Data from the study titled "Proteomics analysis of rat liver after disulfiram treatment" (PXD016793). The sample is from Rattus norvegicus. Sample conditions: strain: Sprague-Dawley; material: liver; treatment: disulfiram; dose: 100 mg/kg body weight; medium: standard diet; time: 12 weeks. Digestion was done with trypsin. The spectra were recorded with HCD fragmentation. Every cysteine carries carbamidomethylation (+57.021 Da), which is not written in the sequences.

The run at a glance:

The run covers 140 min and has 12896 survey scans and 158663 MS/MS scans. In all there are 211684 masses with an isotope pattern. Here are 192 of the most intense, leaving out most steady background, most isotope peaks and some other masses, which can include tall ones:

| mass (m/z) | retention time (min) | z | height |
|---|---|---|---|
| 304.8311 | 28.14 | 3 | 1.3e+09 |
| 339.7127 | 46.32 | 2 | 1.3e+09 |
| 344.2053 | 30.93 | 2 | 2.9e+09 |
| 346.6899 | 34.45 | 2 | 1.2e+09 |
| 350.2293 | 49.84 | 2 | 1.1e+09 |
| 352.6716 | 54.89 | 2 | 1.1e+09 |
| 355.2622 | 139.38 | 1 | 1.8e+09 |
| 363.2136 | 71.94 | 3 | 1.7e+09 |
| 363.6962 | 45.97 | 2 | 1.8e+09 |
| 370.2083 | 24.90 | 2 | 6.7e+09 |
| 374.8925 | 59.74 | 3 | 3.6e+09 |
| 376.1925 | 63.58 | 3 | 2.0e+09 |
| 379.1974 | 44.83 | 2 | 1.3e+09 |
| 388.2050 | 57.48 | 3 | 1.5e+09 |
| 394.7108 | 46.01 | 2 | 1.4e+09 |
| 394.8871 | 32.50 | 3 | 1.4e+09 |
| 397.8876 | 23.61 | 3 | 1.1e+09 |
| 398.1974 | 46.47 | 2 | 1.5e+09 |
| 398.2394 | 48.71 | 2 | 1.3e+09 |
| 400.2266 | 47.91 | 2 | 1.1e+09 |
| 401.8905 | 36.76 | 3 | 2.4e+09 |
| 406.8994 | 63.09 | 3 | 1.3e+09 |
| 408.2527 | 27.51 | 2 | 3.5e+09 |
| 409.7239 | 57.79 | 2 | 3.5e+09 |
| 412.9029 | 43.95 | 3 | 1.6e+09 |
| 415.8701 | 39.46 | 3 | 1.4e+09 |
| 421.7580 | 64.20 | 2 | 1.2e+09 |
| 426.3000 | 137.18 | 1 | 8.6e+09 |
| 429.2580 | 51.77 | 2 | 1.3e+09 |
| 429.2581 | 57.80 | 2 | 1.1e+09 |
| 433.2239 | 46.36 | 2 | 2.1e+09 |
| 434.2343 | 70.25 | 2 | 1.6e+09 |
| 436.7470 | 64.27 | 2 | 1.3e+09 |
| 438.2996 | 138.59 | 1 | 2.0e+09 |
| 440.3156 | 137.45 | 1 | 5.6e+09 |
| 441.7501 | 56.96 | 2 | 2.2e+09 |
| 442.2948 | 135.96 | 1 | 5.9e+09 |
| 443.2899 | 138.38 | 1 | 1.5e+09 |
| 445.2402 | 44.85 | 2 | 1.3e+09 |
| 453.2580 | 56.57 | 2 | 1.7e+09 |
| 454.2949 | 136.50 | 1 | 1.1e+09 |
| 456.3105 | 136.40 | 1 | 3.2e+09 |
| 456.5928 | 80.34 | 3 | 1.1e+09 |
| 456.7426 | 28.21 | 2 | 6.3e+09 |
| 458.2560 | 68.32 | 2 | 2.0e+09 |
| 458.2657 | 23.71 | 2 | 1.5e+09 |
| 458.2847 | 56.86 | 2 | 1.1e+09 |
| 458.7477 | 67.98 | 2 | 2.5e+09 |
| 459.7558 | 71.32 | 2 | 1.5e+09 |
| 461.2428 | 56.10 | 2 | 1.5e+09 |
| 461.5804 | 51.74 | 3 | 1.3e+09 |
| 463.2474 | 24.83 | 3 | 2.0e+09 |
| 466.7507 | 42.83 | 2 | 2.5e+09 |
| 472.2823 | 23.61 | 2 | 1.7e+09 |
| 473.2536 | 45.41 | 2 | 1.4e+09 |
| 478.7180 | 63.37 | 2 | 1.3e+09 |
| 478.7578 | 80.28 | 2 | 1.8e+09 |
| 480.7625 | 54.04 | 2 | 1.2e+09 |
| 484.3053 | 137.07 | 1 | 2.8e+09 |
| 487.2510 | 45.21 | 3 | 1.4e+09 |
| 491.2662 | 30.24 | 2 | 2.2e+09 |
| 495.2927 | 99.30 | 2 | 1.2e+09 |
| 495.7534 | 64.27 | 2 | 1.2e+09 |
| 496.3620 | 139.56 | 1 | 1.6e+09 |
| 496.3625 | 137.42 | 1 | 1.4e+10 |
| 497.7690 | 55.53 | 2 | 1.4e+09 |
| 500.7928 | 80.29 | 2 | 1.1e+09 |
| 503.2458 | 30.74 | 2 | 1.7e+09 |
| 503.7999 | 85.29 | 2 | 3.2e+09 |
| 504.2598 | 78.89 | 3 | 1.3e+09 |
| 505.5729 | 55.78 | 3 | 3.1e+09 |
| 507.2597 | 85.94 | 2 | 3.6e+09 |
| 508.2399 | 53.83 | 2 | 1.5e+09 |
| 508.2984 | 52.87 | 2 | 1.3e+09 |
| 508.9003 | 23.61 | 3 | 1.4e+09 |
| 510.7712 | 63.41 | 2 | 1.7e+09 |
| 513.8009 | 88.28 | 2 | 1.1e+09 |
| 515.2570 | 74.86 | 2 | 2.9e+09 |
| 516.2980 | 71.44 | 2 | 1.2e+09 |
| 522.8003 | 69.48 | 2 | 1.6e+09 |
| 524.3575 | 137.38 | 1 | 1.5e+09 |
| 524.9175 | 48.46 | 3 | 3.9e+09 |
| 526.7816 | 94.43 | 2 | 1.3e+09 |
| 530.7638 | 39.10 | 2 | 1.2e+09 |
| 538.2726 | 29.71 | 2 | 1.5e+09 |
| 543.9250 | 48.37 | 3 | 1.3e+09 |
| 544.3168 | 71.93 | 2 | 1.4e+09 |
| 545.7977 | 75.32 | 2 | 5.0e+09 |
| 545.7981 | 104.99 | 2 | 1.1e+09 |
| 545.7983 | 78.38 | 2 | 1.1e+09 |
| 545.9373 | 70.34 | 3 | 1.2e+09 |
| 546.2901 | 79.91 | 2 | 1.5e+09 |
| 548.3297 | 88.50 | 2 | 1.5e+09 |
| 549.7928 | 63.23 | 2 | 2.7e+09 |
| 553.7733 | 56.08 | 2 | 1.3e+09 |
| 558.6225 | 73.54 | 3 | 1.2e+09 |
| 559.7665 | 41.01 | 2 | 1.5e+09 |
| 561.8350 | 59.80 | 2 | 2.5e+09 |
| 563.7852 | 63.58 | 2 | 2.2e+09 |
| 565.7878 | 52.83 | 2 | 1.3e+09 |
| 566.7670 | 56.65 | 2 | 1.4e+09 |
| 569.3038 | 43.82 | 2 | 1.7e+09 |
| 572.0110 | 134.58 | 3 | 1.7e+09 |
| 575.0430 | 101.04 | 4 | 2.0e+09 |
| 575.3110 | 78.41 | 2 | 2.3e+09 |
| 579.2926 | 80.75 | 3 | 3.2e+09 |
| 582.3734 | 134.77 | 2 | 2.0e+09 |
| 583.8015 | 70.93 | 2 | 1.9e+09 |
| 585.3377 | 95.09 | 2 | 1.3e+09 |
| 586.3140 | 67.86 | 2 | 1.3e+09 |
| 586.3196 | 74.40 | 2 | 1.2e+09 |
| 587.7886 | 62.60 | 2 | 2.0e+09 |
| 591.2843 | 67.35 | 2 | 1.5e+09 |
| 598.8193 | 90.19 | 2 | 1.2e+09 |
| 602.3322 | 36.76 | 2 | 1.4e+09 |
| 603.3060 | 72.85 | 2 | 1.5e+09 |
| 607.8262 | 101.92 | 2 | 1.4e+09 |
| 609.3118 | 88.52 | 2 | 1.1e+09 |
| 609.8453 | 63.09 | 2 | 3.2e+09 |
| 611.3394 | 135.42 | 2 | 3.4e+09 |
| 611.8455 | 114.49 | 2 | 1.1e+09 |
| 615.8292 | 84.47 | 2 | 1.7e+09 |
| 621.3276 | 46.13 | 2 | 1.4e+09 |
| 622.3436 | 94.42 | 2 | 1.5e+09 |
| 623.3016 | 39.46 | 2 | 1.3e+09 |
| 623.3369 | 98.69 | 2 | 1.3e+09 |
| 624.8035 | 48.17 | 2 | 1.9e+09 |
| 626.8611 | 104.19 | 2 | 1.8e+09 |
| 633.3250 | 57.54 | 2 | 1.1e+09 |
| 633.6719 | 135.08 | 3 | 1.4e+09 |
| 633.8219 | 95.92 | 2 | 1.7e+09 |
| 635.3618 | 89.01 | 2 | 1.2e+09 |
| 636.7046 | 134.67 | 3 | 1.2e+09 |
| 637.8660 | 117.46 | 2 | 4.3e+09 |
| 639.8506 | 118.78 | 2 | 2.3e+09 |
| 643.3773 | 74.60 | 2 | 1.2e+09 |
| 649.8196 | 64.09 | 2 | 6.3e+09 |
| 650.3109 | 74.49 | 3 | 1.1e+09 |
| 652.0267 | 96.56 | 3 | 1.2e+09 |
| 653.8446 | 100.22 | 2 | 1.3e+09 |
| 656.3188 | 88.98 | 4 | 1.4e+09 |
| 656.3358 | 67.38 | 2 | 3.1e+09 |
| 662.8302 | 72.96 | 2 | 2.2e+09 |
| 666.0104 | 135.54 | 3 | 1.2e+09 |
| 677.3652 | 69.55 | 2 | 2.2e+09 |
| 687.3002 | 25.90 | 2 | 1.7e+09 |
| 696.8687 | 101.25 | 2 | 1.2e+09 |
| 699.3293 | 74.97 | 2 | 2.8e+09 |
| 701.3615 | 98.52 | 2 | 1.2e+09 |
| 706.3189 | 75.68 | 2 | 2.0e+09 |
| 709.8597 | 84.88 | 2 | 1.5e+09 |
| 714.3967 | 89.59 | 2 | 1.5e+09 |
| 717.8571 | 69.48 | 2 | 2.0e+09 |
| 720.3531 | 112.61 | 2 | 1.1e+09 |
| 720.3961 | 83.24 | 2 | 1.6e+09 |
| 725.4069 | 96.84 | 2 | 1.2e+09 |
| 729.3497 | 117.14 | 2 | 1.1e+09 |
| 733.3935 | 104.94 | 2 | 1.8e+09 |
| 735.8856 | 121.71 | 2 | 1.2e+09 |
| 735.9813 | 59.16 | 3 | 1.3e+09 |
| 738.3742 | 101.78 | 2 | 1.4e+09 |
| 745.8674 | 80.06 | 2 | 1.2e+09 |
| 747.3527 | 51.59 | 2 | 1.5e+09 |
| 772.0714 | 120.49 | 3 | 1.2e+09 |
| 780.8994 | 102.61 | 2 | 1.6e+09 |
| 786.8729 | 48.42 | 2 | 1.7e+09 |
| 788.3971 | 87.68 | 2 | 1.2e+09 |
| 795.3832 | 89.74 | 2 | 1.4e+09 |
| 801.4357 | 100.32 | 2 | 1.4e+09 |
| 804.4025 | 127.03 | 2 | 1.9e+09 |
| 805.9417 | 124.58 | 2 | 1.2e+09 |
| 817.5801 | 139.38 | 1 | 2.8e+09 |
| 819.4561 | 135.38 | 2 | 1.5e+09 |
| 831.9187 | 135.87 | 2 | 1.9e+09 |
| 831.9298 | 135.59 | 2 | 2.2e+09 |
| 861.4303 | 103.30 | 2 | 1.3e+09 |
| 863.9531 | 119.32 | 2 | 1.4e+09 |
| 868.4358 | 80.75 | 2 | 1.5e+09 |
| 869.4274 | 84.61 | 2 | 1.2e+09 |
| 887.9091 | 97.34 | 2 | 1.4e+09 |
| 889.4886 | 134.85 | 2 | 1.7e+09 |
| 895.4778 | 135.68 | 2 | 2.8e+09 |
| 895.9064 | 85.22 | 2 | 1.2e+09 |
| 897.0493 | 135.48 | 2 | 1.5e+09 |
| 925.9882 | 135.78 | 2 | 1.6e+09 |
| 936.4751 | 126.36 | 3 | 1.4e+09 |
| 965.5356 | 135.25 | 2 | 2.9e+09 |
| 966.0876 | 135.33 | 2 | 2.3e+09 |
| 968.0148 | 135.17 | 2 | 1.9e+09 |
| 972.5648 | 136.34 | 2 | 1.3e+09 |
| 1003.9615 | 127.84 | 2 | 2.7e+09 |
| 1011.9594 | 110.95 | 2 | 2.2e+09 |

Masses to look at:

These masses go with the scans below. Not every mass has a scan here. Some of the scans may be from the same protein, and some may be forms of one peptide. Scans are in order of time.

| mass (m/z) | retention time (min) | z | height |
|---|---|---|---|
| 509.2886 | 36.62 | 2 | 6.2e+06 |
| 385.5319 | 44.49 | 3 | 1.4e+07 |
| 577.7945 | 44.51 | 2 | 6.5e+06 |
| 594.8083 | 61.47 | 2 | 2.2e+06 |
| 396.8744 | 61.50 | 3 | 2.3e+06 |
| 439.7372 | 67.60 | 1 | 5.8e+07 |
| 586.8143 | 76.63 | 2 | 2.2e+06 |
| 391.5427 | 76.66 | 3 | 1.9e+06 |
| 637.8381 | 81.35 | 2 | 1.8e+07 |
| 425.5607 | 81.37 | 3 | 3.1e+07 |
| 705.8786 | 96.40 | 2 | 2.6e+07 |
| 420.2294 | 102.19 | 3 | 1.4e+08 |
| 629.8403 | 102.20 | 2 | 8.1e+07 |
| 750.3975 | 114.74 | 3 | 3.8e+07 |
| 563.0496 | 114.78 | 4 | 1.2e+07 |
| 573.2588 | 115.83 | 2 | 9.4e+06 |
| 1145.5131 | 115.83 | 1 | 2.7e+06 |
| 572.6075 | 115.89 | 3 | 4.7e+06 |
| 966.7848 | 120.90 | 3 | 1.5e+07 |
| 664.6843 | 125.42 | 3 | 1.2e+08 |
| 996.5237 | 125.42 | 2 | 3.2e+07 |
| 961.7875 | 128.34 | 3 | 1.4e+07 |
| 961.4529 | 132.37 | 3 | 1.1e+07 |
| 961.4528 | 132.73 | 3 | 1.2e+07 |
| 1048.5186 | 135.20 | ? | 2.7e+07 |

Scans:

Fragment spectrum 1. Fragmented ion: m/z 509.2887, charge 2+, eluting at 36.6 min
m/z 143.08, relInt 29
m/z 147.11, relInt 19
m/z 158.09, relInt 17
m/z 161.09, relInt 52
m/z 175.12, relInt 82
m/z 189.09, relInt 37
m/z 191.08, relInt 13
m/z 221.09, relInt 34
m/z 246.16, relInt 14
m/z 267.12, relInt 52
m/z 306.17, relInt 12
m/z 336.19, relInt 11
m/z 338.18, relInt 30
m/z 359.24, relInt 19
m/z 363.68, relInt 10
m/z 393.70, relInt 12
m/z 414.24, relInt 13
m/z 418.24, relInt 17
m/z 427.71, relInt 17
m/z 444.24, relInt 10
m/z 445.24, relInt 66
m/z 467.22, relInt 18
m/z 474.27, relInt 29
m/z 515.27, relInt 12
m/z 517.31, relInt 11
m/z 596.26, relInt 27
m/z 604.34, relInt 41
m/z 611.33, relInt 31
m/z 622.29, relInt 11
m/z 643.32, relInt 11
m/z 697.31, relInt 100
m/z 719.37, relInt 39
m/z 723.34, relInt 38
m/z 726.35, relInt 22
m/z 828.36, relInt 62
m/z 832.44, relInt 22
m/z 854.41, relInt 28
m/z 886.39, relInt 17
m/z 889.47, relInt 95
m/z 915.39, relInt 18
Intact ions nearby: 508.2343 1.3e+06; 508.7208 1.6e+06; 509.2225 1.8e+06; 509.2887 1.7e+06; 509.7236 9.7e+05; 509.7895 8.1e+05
Peak labels:
y1	175.12
y2	246.16
y4	418.24
y5	517.31
y6	604.34
y7	719.37
y8	832.44
y9	889.47
y9^2+	445.24
b4	414.24
b7^2+	336.19
y1-NH3	158.09
Rank 1: KGLN[Deamidated]SVATAR [0.99]
From: Epoxide hydrolase 1 (Ephx1, P07687)

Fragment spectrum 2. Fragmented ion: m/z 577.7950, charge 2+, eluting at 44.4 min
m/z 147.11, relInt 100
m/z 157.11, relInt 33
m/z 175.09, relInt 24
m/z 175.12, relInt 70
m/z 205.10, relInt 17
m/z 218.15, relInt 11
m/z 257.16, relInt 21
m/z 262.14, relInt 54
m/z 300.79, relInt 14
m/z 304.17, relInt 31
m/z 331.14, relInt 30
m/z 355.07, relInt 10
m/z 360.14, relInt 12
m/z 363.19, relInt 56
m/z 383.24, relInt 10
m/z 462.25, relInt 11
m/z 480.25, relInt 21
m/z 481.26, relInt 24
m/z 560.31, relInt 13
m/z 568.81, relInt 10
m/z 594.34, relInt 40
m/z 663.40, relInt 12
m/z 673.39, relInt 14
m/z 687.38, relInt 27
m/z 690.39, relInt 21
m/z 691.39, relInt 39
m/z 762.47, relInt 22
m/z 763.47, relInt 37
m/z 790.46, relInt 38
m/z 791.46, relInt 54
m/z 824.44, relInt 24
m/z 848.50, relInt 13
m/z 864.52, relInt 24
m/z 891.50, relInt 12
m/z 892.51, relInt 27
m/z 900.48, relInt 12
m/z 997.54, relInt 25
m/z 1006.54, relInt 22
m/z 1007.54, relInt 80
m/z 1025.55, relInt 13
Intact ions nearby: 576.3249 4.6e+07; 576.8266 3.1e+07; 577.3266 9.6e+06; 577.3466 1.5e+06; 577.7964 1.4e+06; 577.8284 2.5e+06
Peak labels:
y1	147.11
y3	383.24
y5	594.34
y7	824.44
b3	331.14
y4-NH3	480.25
a2	175.09
Rank 1: MAQMVPNHVK [0.90]
From: Epoxide hydrolase 1 (Ephx1, P07687)

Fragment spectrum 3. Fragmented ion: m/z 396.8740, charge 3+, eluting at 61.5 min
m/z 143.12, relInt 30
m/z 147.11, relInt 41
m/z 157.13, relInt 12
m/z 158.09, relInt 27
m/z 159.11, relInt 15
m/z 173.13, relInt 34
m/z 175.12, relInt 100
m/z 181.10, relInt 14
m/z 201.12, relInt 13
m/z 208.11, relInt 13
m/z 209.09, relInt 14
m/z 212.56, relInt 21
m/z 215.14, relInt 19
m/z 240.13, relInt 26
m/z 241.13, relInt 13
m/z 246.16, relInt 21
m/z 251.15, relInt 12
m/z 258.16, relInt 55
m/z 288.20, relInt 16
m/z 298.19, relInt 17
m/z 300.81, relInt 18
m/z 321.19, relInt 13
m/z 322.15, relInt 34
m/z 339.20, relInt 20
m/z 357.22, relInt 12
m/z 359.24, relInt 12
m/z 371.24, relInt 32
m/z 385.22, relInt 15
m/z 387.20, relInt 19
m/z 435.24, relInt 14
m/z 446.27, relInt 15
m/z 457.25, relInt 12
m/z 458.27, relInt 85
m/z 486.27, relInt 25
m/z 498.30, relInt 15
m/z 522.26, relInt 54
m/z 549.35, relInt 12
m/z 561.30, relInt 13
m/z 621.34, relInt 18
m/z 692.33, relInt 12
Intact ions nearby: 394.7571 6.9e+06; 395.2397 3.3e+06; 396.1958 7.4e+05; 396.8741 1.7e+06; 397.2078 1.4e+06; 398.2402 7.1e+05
Peak labels:
y1	175.12
y2	322.15
y3	435.24
y4	522.26
b3	357.22
y1-NH3	158.09
y2-CH4SO	258.16
y3-CH4SO	371.24
y4-CH4SO	458.27
y5-CH4SO	621.34
b2-H2O	240.13
b3-H2O	339.20
b4-H2O	486.27
Rank 1: EKVFYSIM[Oxidation]R [0.99]
From: Epoxide hydrolase 1 (Ephx1, P07687)

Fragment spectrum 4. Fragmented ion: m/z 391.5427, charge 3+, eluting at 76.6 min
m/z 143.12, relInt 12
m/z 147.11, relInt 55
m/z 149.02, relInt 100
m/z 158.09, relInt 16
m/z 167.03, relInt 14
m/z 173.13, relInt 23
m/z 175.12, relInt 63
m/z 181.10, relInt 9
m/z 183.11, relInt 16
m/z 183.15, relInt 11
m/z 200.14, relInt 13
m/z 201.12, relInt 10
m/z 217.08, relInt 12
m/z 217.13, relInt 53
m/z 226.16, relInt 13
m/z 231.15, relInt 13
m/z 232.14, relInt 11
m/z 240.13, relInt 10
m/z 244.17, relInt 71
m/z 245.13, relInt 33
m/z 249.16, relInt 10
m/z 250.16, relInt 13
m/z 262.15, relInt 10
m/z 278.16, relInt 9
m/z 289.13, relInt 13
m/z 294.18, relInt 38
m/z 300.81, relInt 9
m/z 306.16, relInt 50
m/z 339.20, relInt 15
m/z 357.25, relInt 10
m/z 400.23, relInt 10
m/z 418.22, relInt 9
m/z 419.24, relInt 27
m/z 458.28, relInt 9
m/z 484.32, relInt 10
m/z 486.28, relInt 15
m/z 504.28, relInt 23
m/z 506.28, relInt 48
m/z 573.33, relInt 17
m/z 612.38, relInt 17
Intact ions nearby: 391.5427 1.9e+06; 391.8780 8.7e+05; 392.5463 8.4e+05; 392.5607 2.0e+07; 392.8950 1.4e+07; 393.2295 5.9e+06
Relative to scan 3, the neutral mass is about 15.99 Da lighter. The peaks in common include scan 3's y1. Shifted by that mass: that scan's y2 to 306.16, y3 to 419.24, y4 to 506.28.
Peak labels:
y1	175.12
y2	306.16
y3	419.24
y4	506.28
b4	504.28
y1-NH3	158.09
y2-NH3	289.13
y4-NH3^2+	245.13
b2-H2O	240.13
b3-H2O	339.20
b4-H2O	486.28
Rank 1: EKVFYSIMR [0.99]
From: Epoxide hydrolase 1 (Ephx1, P07687)

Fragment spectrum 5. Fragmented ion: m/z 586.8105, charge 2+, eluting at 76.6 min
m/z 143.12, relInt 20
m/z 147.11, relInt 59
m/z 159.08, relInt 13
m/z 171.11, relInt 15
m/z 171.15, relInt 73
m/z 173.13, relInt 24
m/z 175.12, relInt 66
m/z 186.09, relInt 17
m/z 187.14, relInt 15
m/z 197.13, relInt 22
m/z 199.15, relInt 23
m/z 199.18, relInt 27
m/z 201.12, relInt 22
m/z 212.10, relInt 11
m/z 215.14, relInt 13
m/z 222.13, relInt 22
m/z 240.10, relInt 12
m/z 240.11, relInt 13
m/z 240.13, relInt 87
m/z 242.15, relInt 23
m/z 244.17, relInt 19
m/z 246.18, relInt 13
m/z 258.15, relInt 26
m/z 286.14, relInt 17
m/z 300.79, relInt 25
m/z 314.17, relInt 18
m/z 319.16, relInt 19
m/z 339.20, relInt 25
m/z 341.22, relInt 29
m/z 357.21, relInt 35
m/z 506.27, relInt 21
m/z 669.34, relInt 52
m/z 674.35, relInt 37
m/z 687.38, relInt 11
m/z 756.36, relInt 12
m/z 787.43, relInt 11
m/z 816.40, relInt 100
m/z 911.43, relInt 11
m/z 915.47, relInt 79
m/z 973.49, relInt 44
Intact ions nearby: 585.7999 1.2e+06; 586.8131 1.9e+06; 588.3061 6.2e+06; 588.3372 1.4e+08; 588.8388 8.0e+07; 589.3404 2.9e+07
Against scan 3, this peptide measures about 15.99 Da lighter. Shared peaks include that scan's b3 and y1. Shifted by that mass: that scan's y4 to 506.27.
Peak labels:
y1	175.12
y4	506.27
y5	669.34
y6	816.40
y7	915.47
b2	258.15
b3	357.21
b2-H2O	240.13
b3-H2O	339.20
internal SI-CO	173.13
internal SI	201.12
Rank 1: EKVFYSIMR [0.99]
From: Epoxide hydrolase 1 (Ephx1, P07687)

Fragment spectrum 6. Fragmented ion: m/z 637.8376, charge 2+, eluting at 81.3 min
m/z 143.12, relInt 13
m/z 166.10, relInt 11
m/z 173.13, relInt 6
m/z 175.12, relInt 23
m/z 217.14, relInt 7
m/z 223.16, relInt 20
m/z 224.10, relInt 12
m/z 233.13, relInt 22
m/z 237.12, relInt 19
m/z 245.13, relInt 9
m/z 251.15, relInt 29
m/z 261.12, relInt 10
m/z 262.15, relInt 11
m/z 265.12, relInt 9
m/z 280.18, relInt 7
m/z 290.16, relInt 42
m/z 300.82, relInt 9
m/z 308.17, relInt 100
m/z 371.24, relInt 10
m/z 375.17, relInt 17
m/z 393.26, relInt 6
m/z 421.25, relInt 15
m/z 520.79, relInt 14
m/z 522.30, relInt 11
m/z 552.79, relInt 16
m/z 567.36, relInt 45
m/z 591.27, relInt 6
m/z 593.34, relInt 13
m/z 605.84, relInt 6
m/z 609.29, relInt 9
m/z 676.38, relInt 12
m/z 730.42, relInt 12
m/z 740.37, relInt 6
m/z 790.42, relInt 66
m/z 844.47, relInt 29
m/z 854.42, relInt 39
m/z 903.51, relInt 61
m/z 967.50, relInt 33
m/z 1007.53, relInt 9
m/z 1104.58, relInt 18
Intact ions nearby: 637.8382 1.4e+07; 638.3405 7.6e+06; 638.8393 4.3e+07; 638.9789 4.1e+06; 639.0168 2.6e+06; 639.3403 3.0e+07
Peak labels:
y1	175.12
y2	262.15
y4	522.30
y5	593.34
y6	740.37
y7	854.42
y8	967.50
y9^2+	552.79
b3	308.17
b4	421.25
y2-NH3	245.13
y6-CH4SO	676.38
y7-CH4SO	790.42
y8-CH4SO	903.51
y9-CH4SO^2+	520.79
b3-H2O	290.16
a2	143.12
a3	280.18
a4	393.26
precursor-CH4SO^2+	605.84
internal LH-CO	223.16
internal LH	251.15
Rank 1: GLHLNM[Oxidation]AFISR [0.99]
From: Epoxide hydrolase 1 (Ephx1, P07687)

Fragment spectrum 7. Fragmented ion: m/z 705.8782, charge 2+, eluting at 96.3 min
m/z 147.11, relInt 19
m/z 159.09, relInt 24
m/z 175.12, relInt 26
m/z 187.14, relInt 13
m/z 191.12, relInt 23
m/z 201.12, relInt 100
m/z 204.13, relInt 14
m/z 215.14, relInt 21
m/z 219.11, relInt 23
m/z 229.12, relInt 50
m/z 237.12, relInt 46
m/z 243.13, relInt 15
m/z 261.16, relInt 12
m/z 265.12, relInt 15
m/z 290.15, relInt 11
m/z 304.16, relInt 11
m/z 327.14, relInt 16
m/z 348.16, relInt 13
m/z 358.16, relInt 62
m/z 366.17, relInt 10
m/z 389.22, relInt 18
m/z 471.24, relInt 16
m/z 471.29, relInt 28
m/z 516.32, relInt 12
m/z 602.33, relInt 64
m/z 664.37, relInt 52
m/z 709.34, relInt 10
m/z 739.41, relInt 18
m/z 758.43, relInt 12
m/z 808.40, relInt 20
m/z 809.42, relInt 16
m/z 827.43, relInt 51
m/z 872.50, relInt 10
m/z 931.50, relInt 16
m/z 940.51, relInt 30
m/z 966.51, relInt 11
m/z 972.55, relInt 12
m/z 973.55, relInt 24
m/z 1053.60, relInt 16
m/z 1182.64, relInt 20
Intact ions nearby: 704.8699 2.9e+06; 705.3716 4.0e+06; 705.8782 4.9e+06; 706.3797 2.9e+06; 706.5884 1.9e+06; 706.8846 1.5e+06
Peak labels:
y1	147.11
y5	664.37
y6	827.43
y7	940.51
y8	1053.60
y9	1182.64
b2	229.12
b3	358.16
y6-H2O	809.42
a2	201.12
internal IE-CO	215.14
internal IE	243.13
internal PYK	389.22
Rank 1: DIELLYPYKEK [0.99]
From: Epoxide hydrolase 1 (Ephx1, P07687)

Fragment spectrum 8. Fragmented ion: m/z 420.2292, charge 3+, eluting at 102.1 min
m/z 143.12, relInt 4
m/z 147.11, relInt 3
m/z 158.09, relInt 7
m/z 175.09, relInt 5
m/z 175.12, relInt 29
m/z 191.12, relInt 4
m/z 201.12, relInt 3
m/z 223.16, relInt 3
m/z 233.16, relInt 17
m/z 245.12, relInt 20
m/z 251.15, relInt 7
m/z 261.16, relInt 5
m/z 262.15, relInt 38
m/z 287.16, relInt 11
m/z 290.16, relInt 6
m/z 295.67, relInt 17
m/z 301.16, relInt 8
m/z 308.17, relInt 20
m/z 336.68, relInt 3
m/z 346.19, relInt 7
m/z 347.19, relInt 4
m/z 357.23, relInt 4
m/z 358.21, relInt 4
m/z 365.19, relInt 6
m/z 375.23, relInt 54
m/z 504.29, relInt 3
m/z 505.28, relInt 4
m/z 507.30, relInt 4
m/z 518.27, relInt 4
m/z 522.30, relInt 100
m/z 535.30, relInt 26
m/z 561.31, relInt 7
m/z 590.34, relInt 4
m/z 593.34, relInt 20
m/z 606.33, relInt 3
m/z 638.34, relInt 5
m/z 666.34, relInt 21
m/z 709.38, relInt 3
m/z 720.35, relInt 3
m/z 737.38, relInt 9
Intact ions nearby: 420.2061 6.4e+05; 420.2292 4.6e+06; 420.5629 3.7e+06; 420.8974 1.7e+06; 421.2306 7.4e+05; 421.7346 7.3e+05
Against scan 6, the neutral mass is about 15.99 Da lighter. Shared peaks include scan 6's b3, y1, y2, y4 and y5.
Peak labels:
y1	175.12
y2	262.15
y3	375.23
y4	522.30
y5	593.34
b3	308.17
b5	535.30
b6	666.34
b7	737.38
y1-NH3	158.09
y2-NH3	245.12
y3-H2O	357.23
y3-NH3	358.21
y4-H2O	504.29
y4-NH3	505.28
b3-H2O	290.16
b5-NH3	518.27
b7-NH3	720.35
a2	143.12
a6	638.34
a7	709.38
internal IS	201.12
internal LH-CO	223.16
internal FI-CO	233.16
internal LH	251.15
internal FI	261.16
internal HLN	365.19
Rank 1: GLHLNMAFISR [0.99]
From: Epoxide hydrolase 1 (Ephx1, P07687)

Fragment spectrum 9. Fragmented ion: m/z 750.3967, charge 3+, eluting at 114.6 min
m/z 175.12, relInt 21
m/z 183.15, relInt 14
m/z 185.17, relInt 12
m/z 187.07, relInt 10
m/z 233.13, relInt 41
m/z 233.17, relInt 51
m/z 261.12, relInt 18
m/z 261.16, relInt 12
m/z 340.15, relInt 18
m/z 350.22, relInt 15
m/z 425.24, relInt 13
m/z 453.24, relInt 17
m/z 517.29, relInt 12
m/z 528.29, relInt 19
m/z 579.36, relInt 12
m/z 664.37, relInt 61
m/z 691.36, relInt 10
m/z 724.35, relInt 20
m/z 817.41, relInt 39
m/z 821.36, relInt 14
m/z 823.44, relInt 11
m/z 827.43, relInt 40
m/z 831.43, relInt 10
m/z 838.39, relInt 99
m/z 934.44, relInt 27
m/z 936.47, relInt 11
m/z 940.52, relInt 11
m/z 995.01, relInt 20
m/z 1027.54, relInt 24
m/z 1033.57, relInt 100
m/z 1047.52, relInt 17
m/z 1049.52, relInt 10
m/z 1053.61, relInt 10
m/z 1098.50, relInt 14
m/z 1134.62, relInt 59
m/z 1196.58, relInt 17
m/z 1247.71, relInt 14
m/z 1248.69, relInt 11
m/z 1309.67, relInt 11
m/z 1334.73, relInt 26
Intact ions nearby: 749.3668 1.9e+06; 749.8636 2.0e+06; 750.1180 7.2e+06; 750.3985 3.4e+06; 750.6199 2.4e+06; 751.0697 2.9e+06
Relative to scan 7, this peptide measures about 838.43 Da heavier. Shared peaks include scan 7's y5, y6, y7 and y8. Shifted by that mass: scan 7's b3 to 1196.58 (b10 here).
Peak labels:
y5	664.37
y6	827.43
y7	940.52
y8	1053.61
y16^2+	995.01
b2	261.16
b10	1196.58
b11	1309.67
b9-H2O	1049.52
a2	233.17
Rank 1: FLGYTEKDIELLYPYKEK [0.90]
From: Epoxide hydrolase 1 (Ephx1, P07687)

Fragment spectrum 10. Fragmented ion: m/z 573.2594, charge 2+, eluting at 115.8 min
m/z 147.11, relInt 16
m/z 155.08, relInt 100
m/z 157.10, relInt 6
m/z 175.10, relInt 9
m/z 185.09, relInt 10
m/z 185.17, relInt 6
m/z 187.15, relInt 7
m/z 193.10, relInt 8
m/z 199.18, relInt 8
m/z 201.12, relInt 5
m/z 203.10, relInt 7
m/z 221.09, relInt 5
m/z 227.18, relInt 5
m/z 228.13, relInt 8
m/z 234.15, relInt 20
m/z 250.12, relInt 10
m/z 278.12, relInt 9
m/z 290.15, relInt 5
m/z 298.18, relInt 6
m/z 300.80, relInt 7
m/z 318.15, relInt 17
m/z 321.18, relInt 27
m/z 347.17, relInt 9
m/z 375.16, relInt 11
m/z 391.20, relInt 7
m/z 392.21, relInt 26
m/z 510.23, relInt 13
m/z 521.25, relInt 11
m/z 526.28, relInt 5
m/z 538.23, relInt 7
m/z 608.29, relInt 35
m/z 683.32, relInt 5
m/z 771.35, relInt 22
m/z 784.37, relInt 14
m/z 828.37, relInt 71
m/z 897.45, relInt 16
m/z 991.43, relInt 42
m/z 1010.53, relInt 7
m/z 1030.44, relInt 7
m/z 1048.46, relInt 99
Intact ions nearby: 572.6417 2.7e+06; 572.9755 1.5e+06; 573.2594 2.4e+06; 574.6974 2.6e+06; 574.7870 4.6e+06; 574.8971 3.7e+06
Peak labels:
y1	147.11
y2	234.15
y3	321.18
y4	392.21
y5	521.25
y6	608.29
y7	771.35
y8	828.37
y9	991.43
y10	1048.46
b2	155.08
b3	318.15
b4	375.16
b5	538.23
y10-H2O	1030.44
a3	290.15
a4	347.17
a5	510.23
internal GY-CO	193.10
internal GY	221.09
internal GYG	278.12
Rank 1: PGYGYSEASSK [0.99]
From: Epoxide hydrolase 1 (Ephx1, P07687)

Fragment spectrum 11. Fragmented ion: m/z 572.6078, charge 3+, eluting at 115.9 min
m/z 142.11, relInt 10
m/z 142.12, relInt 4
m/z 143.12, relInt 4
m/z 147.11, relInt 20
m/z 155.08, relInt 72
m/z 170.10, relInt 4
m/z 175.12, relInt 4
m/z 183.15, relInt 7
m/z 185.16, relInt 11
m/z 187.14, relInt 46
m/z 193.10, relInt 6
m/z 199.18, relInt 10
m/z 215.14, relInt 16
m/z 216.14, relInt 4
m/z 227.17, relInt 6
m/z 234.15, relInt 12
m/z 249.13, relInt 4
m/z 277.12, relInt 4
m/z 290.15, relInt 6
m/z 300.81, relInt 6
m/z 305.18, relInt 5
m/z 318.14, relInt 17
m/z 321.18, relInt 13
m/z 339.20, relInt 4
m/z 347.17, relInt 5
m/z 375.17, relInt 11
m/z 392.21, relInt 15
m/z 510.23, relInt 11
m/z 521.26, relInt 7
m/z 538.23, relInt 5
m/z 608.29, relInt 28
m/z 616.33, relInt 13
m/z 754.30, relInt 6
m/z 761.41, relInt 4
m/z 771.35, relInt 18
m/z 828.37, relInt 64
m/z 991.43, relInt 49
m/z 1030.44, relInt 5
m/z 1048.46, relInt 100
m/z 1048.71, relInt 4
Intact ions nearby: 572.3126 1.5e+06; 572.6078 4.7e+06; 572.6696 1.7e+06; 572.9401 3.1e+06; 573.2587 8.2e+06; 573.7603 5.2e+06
Compared with scan 10, this peptide measures about 570.30 Da heavier. Shared peaks include scan 10's y3, y4, y5, y6, y7, y8, y9 and y10.
Peak labels:
y1	147.11
y2	234.15
y3	321.18
y4	392.21
y5	521.26
y6	608.29
y7	771.35
y8	828.37
y9	991.43
y10	1048.46
y2-H2O	216.14
y10-H2O	1030.44
internal PG	155.08
internal PGY	318.14
internal PGYG	375.17
internal PGYGY	538.23
Rank 1: ICPSIPGYGYSEASSK [0.90]
From: Epoxide hydrolase 1 (Ephx1, P07687)

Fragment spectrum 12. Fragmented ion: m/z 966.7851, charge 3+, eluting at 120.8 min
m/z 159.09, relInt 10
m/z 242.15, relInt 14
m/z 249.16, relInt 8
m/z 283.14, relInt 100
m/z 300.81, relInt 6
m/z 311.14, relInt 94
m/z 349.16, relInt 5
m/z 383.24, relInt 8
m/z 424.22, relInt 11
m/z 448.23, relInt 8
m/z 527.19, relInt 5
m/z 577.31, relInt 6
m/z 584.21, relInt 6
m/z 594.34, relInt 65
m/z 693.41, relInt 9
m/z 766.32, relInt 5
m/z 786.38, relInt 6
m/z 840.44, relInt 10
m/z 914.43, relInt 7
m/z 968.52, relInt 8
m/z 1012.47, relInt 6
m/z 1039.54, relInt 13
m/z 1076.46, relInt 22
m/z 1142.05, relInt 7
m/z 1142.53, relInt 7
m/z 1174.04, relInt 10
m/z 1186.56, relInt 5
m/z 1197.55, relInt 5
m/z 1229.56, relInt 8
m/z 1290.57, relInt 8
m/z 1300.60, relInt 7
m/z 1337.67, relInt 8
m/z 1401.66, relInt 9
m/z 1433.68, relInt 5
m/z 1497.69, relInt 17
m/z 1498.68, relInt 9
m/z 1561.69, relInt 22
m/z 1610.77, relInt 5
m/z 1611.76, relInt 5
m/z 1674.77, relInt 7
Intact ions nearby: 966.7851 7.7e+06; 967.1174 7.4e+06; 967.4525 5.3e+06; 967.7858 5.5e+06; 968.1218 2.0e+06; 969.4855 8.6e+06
Peak labels:
y3	383.24
y5	594.34
y6	693.41
y7	840.44
y9	1039.54
y10	1186.56
y11	1300.60
y12	1401.66
y13	1561.69
y14	1674.77
y21^2+	1174.04
b2	311.14
b3	424.22
b12	1337.67
b13	1497.69
y5-NH3	577.31
y22-NH3^2+	1229.56
a2	283.14
internal IQ	242.15
internal PNH	349.16
internal VPNH	448.23
Imm-W	159.09
Rank 1: FYIQGGDWGSLICTNM[Oxidation]AQM[Oxidation]VPNHVK [0.99]
From: Epoxide hydrolase 1 (Ephx1, P07687)

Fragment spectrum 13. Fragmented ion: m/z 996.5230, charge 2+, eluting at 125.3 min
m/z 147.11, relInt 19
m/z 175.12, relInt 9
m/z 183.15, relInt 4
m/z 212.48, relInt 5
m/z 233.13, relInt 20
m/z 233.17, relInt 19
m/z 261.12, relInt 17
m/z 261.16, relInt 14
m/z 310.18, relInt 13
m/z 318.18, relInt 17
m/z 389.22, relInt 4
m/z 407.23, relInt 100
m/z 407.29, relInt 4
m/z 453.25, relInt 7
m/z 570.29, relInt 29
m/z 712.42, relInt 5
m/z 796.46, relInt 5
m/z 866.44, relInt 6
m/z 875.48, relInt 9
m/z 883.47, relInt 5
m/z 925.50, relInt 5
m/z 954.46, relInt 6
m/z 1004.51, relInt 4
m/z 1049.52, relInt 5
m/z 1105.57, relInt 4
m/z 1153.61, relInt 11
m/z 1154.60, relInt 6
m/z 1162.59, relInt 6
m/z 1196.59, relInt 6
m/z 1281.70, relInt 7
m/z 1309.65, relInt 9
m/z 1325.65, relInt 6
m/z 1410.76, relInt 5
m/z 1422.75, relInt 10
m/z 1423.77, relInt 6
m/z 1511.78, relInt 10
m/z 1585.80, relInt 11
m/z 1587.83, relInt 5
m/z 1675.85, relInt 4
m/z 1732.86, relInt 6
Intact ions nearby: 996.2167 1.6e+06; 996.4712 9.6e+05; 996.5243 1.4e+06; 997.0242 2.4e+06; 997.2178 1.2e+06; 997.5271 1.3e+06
Against scan 9, this peptide measures about 257.14 Da lighter. Shared peaks include scan 9's b2, b10 and b11. Moved by the same mass, divided by the ion's charge: scan 9's y5 to 407.23 (y3 here), y6 to 570.29 (y4 here), y8 to 796.46 (y6 here), y16^2+ to 866.44 (y14^2+ here).
Peak labels:
y1	147.11
y2	310.18
y3	407.23
y4	570.29
y6	796.46
y7	925.50
y9	1153.61
y10	1281.70
y11	1410.76
y12	1511.78
y14^2+	866.44
b2	261.16
b3	318.18
b8	954.46
b10	1196.59
b11	1309.65
b12	1422.75
b13	1585.80
y3-H2O	389.22
b9-H2O	1049.52
a2	233.17
internal YP-CO	233.13
internal YP	261.12
Rank 1: FLGYTEKDIELLYPYK [0.99]
From: Epoxide hydrolase 1 (Ephx1, P07687)

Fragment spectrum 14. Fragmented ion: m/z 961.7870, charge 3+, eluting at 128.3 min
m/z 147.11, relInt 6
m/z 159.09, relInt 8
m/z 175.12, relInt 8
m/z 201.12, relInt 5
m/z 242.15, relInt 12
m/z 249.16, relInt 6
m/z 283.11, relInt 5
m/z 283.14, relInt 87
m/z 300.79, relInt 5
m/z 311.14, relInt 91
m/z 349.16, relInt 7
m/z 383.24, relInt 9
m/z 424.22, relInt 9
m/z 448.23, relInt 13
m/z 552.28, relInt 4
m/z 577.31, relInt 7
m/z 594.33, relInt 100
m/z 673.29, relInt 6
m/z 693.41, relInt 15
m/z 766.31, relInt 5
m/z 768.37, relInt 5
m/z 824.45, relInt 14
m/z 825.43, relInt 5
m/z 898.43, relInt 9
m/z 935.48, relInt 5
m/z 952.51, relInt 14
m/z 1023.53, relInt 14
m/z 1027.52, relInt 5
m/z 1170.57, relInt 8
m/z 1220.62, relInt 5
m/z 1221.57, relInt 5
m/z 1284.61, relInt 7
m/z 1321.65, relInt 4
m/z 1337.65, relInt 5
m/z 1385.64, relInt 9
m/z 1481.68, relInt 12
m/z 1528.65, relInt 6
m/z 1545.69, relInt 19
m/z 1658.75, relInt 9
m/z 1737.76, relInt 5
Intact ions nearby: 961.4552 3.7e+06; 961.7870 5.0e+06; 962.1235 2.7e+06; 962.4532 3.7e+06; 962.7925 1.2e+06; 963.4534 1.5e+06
Peak labels:
y1	147.11
y3	383.24
y5	594.33
y6	693.41
y7	824.45
y8	952.51
y9	1023.53
y10	1170.57
y11	1284.61
y13	1545.69
y14	1658.75
b2	311.14
b3	424.22
b4	552.28
b12	1337.65
y5-NH3	577.31
y8-NH3	935.48
y11-CH4SO	1220.62
y13-NH3	1528.65
y22-NH3^2+	1221.57
a2	283.14
internal SL	201.12
internal IQ	242.15
internal PNH	349.16
internal VPNH	448.23
Imm-W	159.09
Rank 1: FYIQGGDWGSLICTNM[Oxidation]AQMVPNHVK isolated at M+1 [0.99]
From: Epoxide hydrolase 1 (Ephx1, P07687)

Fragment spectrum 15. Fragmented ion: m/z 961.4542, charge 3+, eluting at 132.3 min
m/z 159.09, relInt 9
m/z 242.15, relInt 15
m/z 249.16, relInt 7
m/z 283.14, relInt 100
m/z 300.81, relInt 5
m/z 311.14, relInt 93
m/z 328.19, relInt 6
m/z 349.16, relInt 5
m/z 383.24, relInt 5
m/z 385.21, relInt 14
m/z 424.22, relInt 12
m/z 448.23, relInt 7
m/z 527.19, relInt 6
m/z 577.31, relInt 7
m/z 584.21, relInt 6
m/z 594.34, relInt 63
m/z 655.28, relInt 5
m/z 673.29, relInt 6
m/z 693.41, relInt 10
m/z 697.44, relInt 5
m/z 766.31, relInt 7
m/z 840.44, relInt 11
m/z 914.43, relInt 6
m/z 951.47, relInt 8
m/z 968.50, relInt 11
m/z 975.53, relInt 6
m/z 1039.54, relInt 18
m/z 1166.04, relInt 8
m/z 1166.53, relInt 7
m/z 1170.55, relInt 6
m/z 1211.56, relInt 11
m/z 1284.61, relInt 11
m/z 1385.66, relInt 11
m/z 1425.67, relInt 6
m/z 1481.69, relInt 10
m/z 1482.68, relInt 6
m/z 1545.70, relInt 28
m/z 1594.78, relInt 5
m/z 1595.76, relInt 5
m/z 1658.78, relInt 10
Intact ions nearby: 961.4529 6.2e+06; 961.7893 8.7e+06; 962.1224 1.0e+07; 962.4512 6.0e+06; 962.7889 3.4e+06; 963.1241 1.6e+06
Relative to scan 12, this peptide measures about 15.99 Da lighter. Recurring here: that scan's b2, b3, y3, y5, y6, y7 and y9. Shifted by that mass, divided by the ion's charge: scan 12's y11 to 1284.61, y12 to 1385.66, y13 to 1545.70, y14 to 1658.78, y21^2+ to 1166.04.
Peak labels:
y3	383.24
y5	594.34
y6	693.41
y7	840.44
y8	968.50
y9	1039.54
y11	1284.61
y12	1385.66
y13	1545.70
y14	1658.78
y21^2+	1166.04
b2	311.14
b3	424.22
y5-NH3	577.31
y8-NH3	951.47
y13-CH4SO	1481.69
y14-CH4SO	1594.78
a2	283.14
internal IQ	242.15
internal PNH	349.16
internal VPNH	448.23
Imm-W	159.09
Rank 1: FYIQGGDWGSLICTNMAQM[Oxidation]VPNHVK [0.99]
From: Epoxide hydrolase 1 (Ephx1, P07687)

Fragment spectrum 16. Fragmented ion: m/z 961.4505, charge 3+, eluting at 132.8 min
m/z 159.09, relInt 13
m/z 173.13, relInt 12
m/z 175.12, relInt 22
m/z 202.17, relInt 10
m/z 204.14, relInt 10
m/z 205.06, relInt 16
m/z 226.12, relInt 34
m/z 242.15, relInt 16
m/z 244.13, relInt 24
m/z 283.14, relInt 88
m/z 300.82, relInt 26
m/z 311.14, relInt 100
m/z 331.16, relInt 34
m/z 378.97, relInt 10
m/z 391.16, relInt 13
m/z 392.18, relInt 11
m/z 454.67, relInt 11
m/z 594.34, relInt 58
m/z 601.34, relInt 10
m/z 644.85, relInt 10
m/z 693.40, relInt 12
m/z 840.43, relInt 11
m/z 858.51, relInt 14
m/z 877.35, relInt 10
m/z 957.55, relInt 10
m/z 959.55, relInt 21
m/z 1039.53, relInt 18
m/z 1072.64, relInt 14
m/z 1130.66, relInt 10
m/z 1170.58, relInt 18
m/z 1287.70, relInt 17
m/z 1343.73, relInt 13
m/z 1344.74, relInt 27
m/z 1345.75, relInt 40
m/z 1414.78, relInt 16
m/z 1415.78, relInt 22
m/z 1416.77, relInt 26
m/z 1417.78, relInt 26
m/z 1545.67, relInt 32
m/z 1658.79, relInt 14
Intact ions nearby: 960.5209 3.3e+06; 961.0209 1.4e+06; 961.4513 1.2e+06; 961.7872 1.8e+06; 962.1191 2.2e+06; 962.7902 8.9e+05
Same precursor as scan 15. Recurring here: that scan's b2, y5, y6, y7, y9, y13 and y14.
Peak labels:
y5	594.34
y6	693.40
y7	840.43
y9	1039.53
y10	1170.58
y13	1545.67
y14	1658.79
b2	311.14
a2	283.14
internal IQ	242.15
Imm-W	159.09
Rank 1: FYIQGGDWGSLICTNMAQM[Oxidation]VPNHVK [0.90]
From: Epoxide hydrolase 1 (Ephx1, P07687)

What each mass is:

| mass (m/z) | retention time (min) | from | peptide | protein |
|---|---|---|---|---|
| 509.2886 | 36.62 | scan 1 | KGLN[Deamidated]SVATAR | Ephx1 |
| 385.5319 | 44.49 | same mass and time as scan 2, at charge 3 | MAQMVPNHVK | Ephx1 |
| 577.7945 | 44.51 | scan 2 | MAQMVPNHVK | Ephx1 |
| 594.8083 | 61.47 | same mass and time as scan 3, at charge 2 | EKVFYSIM[Oxidation]R | Ephx1 |
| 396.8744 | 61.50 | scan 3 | EKVFYSIM[Oxidation]R | Ephx1 |
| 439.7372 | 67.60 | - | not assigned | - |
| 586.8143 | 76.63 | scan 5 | EKVFYSIMR | Ephx1 |
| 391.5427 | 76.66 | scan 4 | EKVFYSIMR | Ephx1 |
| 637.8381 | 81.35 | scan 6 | GLHLNM[Oxidation]AFISR | Ephx1 |
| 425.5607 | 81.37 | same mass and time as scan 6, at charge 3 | GLHLNM[Oxidation]AFISR | Ephx1 |
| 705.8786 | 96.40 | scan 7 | DIELLYPYKEK | Ephx1 |
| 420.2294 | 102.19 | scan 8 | GLHLNMAFISR | Ephx1 |
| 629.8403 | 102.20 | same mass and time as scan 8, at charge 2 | GLHLNMAFISR | Ephx1 |
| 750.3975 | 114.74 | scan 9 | FLGYTEKDIELLYPYKEK | Ephx1 |
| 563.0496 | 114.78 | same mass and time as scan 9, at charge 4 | FLGYTEKDIELLYPYKEK | Ephx1 |
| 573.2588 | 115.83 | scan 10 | PGYGYSEASSK | Ephx1 |
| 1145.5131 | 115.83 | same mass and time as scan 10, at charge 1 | PGYGYSEASSK | Ephx1 |
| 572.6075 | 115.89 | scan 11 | ICPSIPGYGYSEASSK | Ephx1 |
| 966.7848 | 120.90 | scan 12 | FYIQGGDWGSLICTNM[Oxidation]AQM[Oxidation]VPNHVK | Ephx1 |
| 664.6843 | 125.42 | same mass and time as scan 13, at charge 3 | FLGYTEKDIELLYPYK | Ephx1 |
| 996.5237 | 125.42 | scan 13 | FLGYTEKDIELLYPYK | Ephx1 |
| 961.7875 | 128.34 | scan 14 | FYIQGGDWGSLICTNM[Oxidation]AQMVPNHVK isolated at M+1 | Ephx1 |
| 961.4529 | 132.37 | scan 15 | FYIQGGDWGSLICTNMAQM[Oxidation]VPNHVK | Ephx1 |
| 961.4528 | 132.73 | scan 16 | FYIQGGDWGSLICTNMAQM[Oxidation]VPNHVK | Ephx1 |
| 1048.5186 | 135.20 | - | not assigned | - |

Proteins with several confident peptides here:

- Scans 1, 2, 3, 4, 5, 6, 7, 8, 9, 10, 11, 12, 13, 14, 15 and 16: 10 peptides of Epoxide hydrolase 1 (Ephx1, P07687). These scans cover residues 181-206, 220-255 and 271-295 of its 455 residues.